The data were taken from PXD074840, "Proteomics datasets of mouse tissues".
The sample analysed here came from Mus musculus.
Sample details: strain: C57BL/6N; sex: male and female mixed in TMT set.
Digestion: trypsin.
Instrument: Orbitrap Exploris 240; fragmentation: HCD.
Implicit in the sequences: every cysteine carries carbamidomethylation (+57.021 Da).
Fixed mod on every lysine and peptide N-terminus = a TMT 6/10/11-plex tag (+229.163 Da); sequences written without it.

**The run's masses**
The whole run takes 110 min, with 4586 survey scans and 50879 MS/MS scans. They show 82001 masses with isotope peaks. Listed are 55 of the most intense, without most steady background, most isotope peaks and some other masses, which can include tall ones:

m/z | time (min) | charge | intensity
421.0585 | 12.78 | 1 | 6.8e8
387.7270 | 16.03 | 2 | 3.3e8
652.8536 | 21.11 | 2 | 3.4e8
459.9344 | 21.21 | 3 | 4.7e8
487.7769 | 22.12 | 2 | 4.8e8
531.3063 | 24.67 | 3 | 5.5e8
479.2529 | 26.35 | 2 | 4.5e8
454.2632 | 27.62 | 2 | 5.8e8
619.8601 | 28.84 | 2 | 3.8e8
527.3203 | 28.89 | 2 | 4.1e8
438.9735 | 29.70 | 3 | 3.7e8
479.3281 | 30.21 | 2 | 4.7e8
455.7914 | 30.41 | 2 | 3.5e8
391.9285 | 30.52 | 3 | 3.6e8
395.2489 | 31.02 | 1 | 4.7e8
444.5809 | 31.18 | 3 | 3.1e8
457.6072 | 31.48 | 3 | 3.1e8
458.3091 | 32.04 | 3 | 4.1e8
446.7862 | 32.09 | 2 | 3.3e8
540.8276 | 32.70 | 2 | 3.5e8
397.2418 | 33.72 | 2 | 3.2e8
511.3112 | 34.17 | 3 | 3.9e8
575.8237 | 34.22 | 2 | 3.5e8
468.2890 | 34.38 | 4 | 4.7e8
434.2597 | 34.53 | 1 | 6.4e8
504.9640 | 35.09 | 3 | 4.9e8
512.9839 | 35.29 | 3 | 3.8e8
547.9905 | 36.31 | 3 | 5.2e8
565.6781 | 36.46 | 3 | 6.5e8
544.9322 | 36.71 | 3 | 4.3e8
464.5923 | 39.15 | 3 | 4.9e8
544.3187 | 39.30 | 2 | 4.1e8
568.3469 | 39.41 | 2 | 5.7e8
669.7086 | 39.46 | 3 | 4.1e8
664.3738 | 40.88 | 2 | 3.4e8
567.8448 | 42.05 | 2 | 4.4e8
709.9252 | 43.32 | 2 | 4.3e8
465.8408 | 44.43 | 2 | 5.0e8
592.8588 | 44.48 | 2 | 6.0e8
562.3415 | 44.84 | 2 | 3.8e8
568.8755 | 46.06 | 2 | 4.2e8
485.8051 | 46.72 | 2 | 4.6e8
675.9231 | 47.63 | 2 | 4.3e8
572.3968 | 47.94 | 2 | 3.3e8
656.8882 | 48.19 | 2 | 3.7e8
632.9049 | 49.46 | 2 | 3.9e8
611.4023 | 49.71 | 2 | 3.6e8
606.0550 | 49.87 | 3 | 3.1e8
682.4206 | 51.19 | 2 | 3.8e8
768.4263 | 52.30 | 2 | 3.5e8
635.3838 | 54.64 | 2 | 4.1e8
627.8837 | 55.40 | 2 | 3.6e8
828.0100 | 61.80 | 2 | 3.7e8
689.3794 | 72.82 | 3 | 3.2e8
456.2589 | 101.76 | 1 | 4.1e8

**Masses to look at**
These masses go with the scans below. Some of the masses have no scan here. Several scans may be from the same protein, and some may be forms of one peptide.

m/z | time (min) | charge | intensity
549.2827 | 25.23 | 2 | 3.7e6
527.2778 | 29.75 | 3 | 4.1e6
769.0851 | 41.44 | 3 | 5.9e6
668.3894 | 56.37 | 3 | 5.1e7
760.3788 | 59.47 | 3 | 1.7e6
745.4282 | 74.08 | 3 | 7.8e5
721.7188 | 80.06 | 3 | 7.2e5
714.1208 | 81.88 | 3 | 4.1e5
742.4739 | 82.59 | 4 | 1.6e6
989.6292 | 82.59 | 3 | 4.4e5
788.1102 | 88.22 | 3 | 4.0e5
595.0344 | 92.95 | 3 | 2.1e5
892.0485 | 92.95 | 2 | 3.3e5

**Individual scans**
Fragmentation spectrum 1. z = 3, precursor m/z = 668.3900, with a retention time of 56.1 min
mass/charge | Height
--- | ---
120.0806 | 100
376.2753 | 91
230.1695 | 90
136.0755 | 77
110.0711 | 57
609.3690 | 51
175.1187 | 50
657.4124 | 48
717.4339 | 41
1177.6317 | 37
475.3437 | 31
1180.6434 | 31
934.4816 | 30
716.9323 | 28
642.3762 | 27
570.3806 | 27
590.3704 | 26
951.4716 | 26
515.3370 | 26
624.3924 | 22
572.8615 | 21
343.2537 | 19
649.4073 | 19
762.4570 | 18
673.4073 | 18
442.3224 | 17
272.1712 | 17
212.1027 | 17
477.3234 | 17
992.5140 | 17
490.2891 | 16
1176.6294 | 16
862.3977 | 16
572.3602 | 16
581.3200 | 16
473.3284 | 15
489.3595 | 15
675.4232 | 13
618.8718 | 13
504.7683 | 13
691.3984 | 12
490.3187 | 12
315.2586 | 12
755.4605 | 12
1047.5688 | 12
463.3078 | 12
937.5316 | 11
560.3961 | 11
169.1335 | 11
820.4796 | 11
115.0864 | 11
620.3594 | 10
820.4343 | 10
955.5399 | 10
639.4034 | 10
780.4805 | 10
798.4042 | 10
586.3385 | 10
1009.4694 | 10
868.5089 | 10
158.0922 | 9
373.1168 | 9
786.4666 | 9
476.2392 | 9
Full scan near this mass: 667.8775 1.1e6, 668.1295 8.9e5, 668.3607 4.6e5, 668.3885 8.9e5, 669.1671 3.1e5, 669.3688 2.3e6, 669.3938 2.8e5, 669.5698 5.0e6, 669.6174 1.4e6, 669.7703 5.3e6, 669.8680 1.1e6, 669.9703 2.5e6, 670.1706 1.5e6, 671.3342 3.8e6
Interpretation: GNIQLTNSAISDALK (99%)
Protein: Interferon-inducible GTPase 1 (Iigp1, Q9QZ85)
Fragment matches: tag ion (230.1695), y1 (376.2753), y2 (489.3595), y3 (560.3961), b4 (642.3762), y4-H2O (657.4124), y4 (675.4232), b5 (755.4605), y5 (762.4570)

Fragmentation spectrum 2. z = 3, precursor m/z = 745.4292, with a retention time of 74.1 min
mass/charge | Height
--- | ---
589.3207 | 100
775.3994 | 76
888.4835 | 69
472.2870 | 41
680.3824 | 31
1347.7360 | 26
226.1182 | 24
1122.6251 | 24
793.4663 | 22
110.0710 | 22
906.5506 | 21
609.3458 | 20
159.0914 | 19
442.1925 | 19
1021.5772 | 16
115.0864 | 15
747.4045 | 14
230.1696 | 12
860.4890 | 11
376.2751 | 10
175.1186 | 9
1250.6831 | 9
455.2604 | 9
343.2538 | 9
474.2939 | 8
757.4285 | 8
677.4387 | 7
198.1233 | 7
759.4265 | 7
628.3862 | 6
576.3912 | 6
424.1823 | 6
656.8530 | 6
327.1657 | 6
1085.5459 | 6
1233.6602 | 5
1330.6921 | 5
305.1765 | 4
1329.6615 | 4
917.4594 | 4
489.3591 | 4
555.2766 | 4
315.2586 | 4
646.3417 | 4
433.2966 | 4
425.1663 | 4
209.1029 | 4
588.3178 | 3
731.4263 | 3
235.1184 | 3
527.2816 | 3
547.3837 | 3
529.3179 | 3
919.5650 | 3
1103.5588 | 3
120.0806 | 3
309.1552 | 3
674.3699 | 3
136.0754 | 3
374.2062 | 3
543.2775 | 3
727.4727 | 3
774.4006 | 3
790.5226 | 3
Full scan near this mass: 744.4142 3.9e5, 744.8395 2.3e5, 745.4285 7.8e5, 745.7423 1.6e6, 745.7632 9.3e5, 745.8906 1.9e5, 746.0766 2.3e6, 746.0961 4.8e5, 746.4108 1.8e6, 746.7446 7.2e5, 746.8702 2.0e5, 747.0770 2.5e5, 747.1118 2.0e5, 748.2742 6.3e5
Interpretation: AEVVECVSLVELTSLK (90%)
Protein: Adenine phosphoribosyltransferase (Aprt, P08030)
Fragment matches: tag ion (230.1696), y1 (376.2751), y2 (489.3591), b3 (529.3179), y3 (576.3912), b4 (628.3862), y4 (677.4387), b5 (757.4285), y5 (790.5226), b6 (917.4594), y6 (919.5650), b8-H2O (1085.5459), b8 (1103.5588)
Probable co-eluting peptide: IMDWLPQTDLLAHPSIR (3+), giving y1 (175.1186), y4 (472.2870), b2 (474.2939), b3 (589.3207), y5 (609.3458), y6 (680.3824), b4 (775.3994), y7 (793.4663), b5 (888.4835), y8 (906.5506), y9 (1021.5772), y10 (1122.6251), y11 (1250.6831), b9 (1329.6615), y12 (1347.7360)

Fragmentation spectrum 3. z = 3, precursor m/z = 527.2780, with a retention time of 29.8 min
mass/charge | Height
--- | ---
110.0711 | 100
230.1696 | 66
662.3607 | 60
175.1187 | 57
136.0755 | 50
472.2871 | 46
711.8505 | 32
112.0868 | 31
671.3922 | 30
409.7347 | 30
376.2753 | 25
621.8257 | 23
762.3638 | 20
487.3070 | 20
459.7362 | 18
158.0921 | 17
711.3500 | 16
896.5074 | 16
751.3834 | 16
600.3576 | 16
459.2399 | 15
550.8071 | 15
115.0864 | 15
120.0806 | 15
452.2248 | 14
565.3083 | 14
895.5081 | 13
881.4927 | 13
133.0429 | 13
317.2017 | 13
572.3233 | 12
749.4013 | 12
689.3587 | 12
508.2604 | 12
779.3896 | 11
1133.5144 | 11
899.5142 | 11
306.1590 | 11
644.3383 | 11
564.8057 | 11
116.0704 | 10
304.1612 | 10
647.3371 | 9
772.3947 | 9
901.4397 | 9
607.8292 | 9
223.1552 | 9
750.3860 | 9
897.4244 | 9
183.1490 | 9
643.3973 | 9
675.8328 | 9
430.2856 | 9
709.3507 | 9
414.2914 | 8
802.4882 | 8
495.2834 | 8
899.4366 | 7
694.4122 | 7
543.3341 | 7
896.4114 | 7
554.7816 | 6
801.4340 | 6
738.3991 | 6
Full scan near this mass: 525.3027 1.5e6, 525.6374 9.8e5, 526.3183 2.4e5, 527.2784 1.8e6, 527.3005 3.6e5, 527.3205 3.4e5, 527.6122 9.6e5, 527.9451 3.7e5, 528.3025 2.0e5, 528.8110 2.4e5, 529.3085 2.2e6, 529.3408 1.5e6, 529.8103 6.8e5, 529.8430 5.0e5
Interpretation: SIGCDRPINYR (99%)
Protein: Prostaglandin reductase-3 (Ptgr3, Q8BGC4)
Fragment matches: immonium R-NH3 (112.0868), immonium C(cam) (133.0429), immonium Y (136.0755), y1-NH3 (158.0921), y1 (175.1187), tag ion (230.1696), b1 (317.2017), y6++ (409.7347), b2 (430.2856), y3 (452.2248), b6++ (459.7362), b3 (487.3070), b7++ (508.2604), b8++ (564.8057), y4 (565.3083), b9++ (621.8257), b4 (647.3371), y5 (662.3607), b5 (762.3638), y6-NH3 (801.4340), b6-NH3 (901.4397), y9-NH3 (1133.5144)

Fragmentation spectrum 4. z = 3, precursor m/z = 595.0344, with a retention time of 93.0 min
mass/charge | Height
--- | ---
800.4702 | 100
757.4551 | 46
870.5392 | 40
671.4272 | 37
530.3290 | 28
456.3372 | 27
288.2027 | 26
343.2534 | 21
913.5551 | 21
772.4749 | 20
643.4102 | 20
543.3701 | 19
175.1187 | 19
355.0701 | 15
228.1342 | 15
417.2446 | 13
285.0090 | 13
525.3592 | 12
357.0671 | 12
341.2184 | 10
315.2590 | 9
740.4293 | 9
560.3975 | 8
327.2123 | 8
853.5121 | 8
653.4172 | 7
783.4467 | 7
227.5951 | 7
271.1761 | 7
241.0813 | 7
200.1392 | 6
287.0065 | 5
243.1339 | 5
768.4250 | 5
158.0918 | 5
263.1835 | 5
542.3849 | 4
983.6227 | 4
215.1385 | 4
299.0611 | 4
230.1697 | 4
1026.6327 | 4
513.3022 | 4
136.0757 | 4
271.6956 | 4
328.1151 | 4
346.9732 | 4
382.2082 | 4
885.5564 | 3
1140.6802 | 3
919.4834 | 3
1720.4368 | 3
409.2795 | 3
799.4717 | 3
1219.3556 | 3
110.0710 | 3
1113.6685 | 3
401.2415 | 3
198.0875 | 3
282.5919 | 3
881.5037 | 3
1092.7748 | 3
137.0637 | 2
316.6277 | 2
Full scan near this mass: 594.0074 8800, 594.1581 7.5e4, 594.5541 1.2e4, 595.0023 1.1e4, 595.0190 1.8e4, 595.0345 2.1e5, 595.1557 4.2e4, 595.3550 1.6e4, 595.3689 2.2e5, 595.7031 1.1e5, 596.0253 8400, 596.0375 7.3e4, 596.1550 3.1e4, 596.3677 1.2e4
Interpretation: IISQEILNLIELR (99%)
Protein: Interferon-inducible GTPase 1 (Iigp1, Q9QZ85)
Fragment matches: y1-NH3 (158.0918), y1 (175.1187), internal LN-CO (200.1392), internal EI-CO (215.1385), internal LN (228.1342), tag ion (230.1697), internal EI (243.1339), y2-NH3 (271.1761), y2 (288.2027), a1 (315.2590), internal ILN (341.2184), b1 (343.2534), y3 (417.2446), b2 (456.3372), y4-NH3 (513.3022), b3-H2O (525.3592), y4 (530.3290), b3 (543.3701), y5 (643.4102), b4-H2O (653.4172), b4 (671.4272), y6-NH3 (740.4293), y6 (757.4551), a5 (772.4749), b5-NH3 (783.4467), b5 (800.4702), y7-NH3 (853.5121), y7 (870.5392), a6 (885.5564), b6 (913.5551), y8 (983.6227), b7 (1026.6327), b8 (1140.6802)

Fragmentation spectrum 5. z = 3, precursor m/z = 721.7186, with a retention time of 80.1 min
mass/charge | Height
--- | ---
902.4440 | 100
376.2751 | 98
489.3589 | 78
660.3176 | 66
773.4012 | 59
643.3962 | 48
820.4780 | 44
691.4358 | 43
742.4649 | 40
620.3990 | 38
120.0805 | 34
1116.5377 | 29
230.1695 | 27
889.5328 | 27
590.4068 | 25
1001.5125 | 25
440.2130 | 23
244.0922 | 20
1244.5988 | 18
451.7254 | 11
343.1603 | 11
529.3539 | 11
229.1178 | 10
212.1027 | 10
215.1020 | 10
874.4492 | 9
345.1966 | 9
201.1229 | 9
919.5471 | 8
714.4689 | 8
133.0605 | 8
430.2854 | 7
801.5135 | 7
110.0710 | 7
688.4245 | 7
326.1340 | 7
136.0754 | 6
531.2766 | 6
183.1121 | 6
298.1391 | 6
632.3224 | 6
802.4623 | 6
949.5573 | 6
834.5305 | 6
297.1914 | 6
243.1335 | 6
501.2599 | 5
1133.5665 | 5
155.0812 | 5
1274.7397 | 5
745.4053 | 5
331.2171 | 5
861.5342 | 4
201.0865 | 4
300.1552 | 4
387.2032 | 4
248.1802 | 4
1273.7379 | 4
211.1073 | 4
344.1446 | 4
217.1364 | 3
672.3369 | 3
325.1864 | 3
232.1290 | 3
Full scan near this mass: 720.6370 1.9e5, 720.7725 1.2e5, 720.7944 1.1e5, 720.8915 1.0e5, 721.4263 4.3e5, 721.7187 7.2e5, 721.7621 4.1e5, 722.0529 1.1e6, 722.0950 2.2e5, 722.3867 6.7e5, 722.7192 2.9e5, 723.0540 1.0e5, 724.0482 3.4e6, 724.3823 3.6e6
Interpretation: DWEIEVDQVEAMIK (99%)
Protein: Interferon-inducible GTPase 1 (Iigp1, Q9QZ85)
Fragment matches: internal EA (201.0865), internal EV-CO (201.1229), internal EV-H2O (211.1073), internal VD (215.1020), internal EV (229.1178), tag ion (230.1695), internal EI (243.1335), internal DQ (244.0922), internal VEA (300.1552), internal EVD-H2O (326.1340), internal VDQ (343.1603), internal EVD (344.1446), b1 (345.1966), y1 (376.2751), y2 (489.3589), b2 (531.2766), y3 (620.3990), a3 (632.3224), b3 (660.3176), y4 (691.4358), a4 (745.4053), b4 (773.4012), y5-H2O (802.4623), y5 (820.4780), a5 (874.4492), b5 (902.4440), y6 (919.5471), b6 (1001.5125), b7 (1116.5377), b8 (1244.5988)

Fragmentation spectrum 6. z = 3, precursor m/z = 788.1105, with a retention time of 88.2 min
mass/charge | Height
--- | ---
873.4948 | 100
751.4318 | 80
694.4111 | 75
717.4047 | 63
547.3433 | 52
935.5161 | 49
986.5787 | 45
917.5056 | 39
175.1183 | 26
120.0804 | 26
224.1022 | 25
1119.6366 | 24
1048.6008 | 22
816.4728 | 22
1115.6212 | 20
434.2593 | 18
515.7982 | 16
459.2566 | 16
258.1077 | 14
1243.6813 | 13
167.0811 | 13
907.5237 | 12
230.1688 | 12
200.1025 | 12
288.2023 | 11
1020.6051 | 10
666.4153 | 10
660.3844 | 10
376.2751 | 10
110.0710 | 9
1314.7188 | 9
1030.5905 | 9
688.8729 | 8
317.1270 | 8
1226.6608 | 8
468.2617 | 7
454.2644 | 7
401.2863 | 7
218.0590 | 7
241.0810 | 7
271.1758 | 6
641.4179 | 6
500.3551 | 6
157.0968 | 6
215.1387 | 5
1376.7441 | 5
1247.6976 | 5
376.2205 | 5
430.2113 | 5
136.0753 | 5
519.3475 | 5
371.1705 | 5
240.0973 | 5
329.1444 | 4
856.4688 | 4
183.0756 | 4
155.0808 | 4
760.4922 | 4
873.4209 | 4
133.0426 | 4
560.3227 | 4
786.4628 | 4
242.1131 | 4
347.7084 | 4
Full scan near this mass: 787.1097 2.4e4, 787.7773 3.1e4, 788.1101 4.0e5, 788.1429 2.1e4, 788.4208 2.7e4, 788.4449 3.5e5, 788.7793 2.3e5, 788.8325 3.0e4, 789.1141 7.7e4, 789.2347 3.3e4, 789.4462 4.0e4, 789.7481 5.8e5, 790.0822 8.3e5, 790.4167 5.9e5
Interpretation: GFLFGPSLAQELGVGCVLIR (99%)
Protein: Adenine phosphoribosyltransferase (Aprt, P08030)
Fragment matches: immonium F (120.0804), immonium C(cam) (133.0426), internal GP (155.0808), internal GV (157.0968), y1 (175.1183), internal AQ (200.1025), internal GC (218.0590), internal GPS-H2O (224.1022), tag ion (230.1688), internal QE-H2O (240.0973), internal GPS (242.1131), internal QE (258.1077), y2-NH3 (271.1758), y2 (288.2023), internal VGC (317.1270), internal AQE (329.1444), y3 (401.2863), internal GCVL (430.2113), b2 (434.2593), y4 (500.3551), a3 (519.3475), b3 (547.3433), y5 (660.3844), a4 (666.4153), b4 (694.4111), y6 (717.4047), b5 (751.4318), y7 (816.4728), y8-NH3 (856.4688), y8 (873.4948), a7 (907.5237), b7-H2O (917.5056), b7 (935.5161), y9 (986.5787), a8 (1020.6051), b8-H2O (1030.5905), b8 (1048.6008), y10 (1115.6212), b9 (1119.6366), y11-NH3 (1226.6608), y11 (1243.6813), b10 (1247.6976), y12 (1314.7188), b11 (1376.7441)

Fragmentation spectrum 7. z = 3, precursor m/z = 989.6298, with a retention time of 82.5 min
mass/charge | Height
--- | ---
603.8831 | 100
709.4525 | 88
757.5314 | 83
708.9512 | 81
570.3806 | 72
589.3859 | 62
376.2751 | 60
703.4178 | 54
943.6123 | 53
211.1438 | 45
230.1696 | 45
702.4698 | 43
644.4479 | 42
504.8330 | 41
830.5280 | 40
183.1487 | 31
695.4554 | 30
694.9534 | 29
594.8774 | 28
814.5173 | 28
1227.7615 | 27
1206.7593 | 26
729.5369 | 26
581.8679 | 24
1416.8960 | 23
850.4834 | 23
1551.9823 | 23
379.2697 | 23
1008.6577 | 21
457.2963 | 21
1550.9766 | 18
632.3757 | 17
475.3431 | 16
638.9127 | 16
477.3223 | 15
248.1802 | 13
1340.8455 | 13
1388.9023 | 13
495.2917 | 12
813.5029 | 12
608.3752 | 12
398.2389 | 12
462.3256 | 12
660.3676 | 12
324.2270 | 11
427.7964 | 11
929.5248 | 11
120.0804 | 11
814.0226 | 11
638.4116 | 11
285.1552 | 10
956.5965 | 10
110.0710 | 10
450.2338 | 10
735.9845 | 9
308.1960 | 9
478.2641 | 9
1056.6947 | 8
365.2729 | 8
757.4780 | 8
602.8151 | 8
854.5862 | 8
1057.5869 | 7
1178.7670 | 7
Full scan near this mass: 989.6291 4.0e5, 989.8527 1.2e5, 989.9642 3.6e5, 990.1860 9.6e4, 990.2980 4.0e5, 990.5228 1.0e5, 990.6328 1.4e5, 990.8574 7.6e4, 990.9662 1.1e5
Interpretation: GKLPPGPTPLPIIGNILQINVK (99%)
Protein: Cytochrome P450 2C50 (Cyp2c50, Q91X77)
Fragment matches: internal LP-CO (183.1487), internal LP (211.1438), tag ion (230.1696), internal IGN (285.1552), internal LPP (308.1960), internal LPI (324.2270), y1 (376.2751), b3++ (379.2697), internal IIGN (398.2389), b4++ (427.7964), internal PPGPT (450.2338), y2 (475.3431), internal PIIGN (495.2917), b6++ (504.8330), y3 (589.3859), b8-H2O++ (594.8774), b8++ (603.8831), internal PIIGNI (608.3752), b2 (644.4479), y4 (702.4698), b10++ (708.9512), b10++ isotope (709.4525), a3 (729.5369), b11++ (757.4780), b3 (757.5314), y5-NH3 (813.5029), b12++ (814.0226), y5 (830.5280), b4 (854.5862), y6 (943.6123), b6 (1008.6577), y7 (1056.6947), a8 (1178.7670), b8 (1206.7593), y9 (1227.7615), y10 (1340.8455), a10 (1388.9023), b10 (1416.8960), y12 (1550.9766), y12 isotope (1551.9823)

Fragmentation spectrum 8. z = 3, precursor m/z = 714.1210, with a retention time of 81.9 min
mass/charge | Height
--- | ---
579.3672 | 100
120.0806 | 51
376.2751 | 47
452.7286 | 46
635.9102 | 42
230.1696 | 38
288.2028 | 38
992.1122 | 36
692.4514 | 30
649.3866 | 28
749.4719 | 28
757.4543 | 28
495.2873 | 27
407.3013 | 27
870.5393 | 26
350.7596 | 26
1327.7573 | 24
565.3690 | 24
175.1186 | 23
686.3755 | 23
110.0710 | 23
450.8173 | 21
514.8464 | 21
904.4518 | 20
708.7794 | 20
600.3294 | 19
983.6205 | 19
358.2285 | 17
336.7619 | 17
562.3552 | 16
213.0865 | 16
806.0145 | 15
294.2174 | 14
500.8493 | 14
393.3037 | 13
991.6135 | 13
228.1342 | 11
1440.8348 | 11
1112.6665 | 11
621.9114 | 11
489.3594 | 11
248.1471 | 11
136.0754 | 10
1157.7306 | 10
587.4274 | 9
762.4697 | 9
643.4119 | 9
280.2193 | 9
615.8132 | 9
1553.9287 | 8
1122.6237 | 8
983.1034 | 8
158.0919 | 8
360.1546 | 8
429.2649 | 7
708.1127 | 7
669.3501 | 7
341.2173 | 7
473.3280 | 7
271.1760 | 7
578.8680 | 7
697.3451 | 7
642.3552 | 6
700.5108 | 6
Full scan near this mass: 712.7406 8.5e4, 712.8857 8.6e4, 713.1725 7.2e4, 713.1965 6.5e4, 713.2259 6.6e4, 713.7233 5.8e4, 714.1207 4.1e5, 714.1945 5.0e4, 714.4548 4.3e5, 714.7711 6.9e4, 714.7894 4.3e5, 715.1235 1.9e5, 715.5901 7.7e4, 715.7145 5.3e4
Compared with scan 4, this peptide measures about 357.26 Da heavier. The peaks in common include that scan's y1, y2, y5, y6, y7 and y8. Shifted by that mass: scan 4's b1 to 700.5108 (b2 here), b5 to 1157.7306 (b6 here).
Interpretation: KIISQEILNLIELR (99%)
Protein: Interferon-inducible GTPase 1 (Iigp1, Q9QZ85)
Fragment matches: y1-NH3 (158.0919), y1 (175.1186), internal LN (228.1342), tag ion (230.1696), y2-NH3 (271.1760), y2 (288.2028), b1++ (294.2174), internal ILN (341.2173), b2++ (350.7596), b3++ (407.3013), b4++ (450.8173), b5++ (514.8464), b6++ (579.3672), b1 (587.4274), b7++ (635.9102), y5 (643.4119), b8++ (692.4514), b2 (700.5108), parent-H2O+++ (708.1127), b9++ (749.4719), y6 (757.4543), b10++ (806.0145), y7 (870.5393), y8 (983.6205), y9 (1112.6665), b6 (1157.7306), y11 (1327.7573), y12 (1440.8348), y13 (1553.9287)
Probable co-eluting peptide: AGHFFDLPDFLSWK (3+), giving b2 (358.2285), y1 (376.2751), b3 (495.2873), y2 (562.3552), b4 (642.3552), y3 (649.3866), y4 (762.4697), b6 (904.4518)

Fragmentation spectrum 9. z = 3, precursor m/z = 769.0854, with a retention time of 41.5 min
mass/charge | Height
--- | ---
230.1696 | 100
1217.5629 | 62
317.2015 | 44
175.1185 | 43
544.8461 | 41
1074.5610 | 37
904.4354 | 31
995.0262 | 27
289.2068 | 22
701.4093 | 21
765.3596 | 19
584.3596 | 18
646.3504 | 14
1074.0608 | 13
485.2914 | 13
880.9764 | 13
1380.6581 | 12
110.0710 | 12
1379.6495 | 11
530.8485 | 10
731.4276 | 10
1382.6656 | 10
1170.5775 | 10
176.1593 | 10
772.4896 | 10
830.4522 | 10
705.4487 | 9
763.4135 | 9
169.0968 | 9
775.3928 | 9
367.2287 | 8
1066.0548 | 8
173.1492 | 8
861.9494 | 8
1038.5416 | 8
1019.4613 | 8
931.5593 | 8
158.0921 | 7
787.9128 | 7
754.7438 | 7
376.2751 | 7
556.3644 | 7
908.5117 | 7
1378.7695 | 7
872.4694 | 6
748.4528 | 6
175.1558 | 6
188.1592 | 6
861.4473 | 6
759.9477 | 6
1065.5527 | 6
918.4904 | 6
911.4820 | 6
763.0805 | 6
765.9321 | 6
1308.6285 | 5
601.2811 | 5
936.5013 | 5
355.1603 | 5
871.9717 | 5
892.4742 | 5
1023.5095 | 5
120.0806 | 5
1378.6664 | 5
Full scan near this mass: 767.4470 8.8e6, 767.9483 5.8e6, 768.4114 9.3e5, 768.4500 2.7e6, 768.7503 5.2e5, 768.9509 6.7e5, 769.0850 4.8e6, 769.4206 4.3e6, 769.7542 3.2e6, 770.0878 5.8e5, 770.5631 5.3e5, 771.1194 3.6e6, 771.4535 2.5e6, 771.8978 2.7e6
Interpretation: SPAVFKPTDEETIQER (99%)
Protein: Interferon-inducible GTPase 1 (Iigp1, Q9QZ85)
Fragment matches: immonium F (120.0806), y1-NH3 (158.0921), internal PA (169.0968), y1 (175.1185), tag ion (230.1696), a1 (289.2068), b1 (317.2015), b3 (485.2914), b6++ (544.8461), a4 (556.3644), b4 (584.3596), y5 (646.3504), b9++ (701.4093), b5 (731.4276), parent-H2O+++ (763.0805), parent-NH3+++ (763.4135), b10++ (765.9321), internal PAVFK (772.4896), y6 (775.3928), y11++ (787.9128), b11++ (830.4522), y12++ (861.4473), y12++ isotope (861.9494), b12-H2O++ (871.9717), b12-NH3++ (872.4694), b12++ (880.9764), y7 (904.4354), y15++ (995.0262), y8 (1019.4613), y10 (1217.5629)

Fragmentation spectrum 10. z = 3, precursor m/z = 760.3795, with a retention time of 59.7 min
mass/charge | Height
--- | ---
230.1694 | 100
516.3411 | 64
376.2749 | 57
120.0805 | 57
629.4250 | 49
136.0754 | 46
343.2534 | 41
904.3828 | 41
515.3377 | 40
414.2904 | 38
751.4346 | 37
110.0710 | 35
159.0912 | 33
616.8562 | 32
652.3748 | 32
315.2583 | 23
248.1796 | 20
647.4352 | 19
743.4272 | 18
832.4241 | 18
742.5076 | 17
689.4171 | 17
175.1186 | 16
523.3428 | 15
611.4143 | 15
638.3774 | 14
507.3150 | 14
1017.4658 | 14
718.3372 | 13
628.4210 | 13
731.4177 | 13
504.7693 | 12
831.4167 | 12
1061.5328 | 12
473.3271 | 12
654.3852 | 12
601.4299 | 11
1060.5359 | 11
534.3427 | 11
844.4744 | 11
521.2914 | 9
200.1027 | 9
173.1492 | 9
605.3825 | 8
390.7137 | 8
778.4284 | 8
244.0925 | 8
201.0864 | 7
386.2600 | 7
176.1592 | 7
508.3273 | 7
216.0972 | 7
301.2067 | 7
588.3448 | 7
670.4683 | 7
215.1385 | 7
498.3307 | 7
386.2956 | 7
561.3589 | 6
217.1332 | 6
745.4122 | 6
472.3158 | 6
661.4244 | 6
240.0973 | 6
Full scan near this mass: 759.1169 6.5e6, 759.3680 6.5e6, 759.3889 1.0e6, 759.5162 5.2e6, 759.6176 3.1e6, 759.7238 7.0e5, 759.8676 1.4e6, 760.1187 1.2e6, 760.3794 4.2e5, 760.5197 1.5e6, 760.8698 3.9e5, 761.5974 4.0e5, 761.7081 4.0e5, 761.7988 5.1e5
Interpretation: SDENNDLPSSFTGYFK (90%)
Protein: Interferon-inducible GTPase 1 (Iigp1, Q9QZ85)
Fragment matches: immonium F (120.0805), immonium Y (136.0754), tag ion (230.1694), y1 (376.2749), y2 (523.3428), y4 (743.4272), y5 (844.4744), b6 (904.3828), b7 (1017.4658)

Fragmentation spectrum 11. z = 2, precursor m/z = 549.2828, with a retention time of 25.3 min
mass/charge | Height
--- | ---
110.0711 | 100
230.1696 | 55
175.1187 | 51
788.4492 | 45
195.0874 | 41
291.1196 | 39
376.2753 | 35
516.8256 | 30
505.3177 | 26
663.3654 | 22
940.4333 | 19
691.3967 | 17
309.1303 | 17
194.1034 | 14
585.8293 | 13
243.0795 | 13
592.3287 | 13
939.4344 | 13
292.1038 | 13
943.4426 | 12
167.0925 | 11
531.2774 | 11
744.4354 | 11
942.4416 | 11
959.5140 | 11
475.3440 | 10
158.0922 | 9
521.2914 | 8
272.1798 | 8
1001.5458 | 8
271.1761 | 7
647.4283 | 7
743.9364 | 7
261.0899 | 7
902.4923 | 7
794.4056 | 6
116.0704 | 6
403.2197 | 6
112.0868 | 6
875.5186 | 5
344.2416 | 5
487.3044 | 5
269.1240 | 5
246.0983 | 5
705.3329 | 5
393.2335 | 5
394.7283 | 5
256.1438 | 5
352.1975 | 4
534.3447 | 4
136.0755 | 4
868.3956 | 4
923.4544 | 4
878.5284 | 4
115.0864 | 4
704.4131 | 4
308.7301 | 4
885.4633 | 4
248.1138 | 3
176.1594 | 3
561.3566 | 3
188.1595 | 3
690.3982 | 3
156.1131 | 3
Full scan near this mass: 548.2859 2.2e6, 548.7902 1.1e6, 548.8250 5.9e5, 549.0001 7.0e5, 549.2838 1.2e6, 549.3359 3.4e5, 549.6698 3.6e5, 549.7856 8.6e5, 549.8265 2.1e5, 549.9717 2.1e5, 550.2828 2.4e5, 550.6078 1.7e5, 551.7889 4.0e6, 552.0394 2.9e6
Interpretation: YQAAMER (99%)
Protein: Prostaglandin reductase-3 (Ptgr3, Q8BGC4)
Fragment matches: immonium R-NH3 (112.0868), immonium Y (136.0755), y1-NH3 (158.0922), y1 (175.1187), tag ion (230.1696), b1 (393.2335), b2 (521.2914), b3 (592.3287), b4 (663.3654), y6 (705.3329), b5 (794.4056), b6 (923.4544)

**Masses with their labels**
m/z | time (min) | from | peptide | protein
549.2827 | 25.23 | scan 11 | YQAAMER | Ptgr3
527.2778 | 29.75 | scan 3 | SIGCDRPINYR | Ptgr3
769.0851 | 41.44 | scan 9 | SPAVFKPTDEETIQER | Iigp1
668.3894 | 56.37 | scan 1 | GNIQLTNSAISDALK | Iigp1
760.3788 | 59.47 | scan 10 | SDENNDLPSSFTGYFK | Iigp1
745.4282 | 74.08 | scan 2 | AEVVECVSLVELTSLK | Aprt
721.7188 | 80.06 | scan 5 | DWEIEVDQVEAMIK | Iigp1
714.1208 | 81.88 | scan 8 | KIISQEILNLIELR | Iigp1
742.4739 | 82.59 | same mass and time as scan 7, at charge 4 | GKLPPGPTPLPIIGNILQINVK | Cyp2c50
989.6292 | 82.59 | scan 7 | GKLPPGPTPLPIIGNILQINVK | Cyp2c50
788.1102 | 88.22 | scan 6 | GFLFGPSLAQELGVGCVLIR | Aprt
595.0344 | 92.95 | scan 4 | IISQEILNLIELR | Iigp1
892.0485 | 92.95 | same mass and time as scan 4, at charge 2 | IISQEILNLIELR | Iigp1

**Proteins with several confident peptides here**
- Scans 1, 4, 5, 8, 9 and 10: 6 peptides of Interferon-inducible GTPase 1 (Iigp1, Q9QZ85). These scans cover residues 10-25, 32-45, 49-63 and 333-362 of its 413 residues.
- Scans 2 and 6: 2 peptides of Adenine phosphoribosyltransferase (Aprt, P08030). These scans cover residues 68-87 and 148-163 of its 180 residues.
- Scans 3 and 11: 2 peptides of Prostaglandin reductase-3 (Ptgr3, Q8BGC4). These scans cover residues 215-225 and 312-318 of its 377 residues.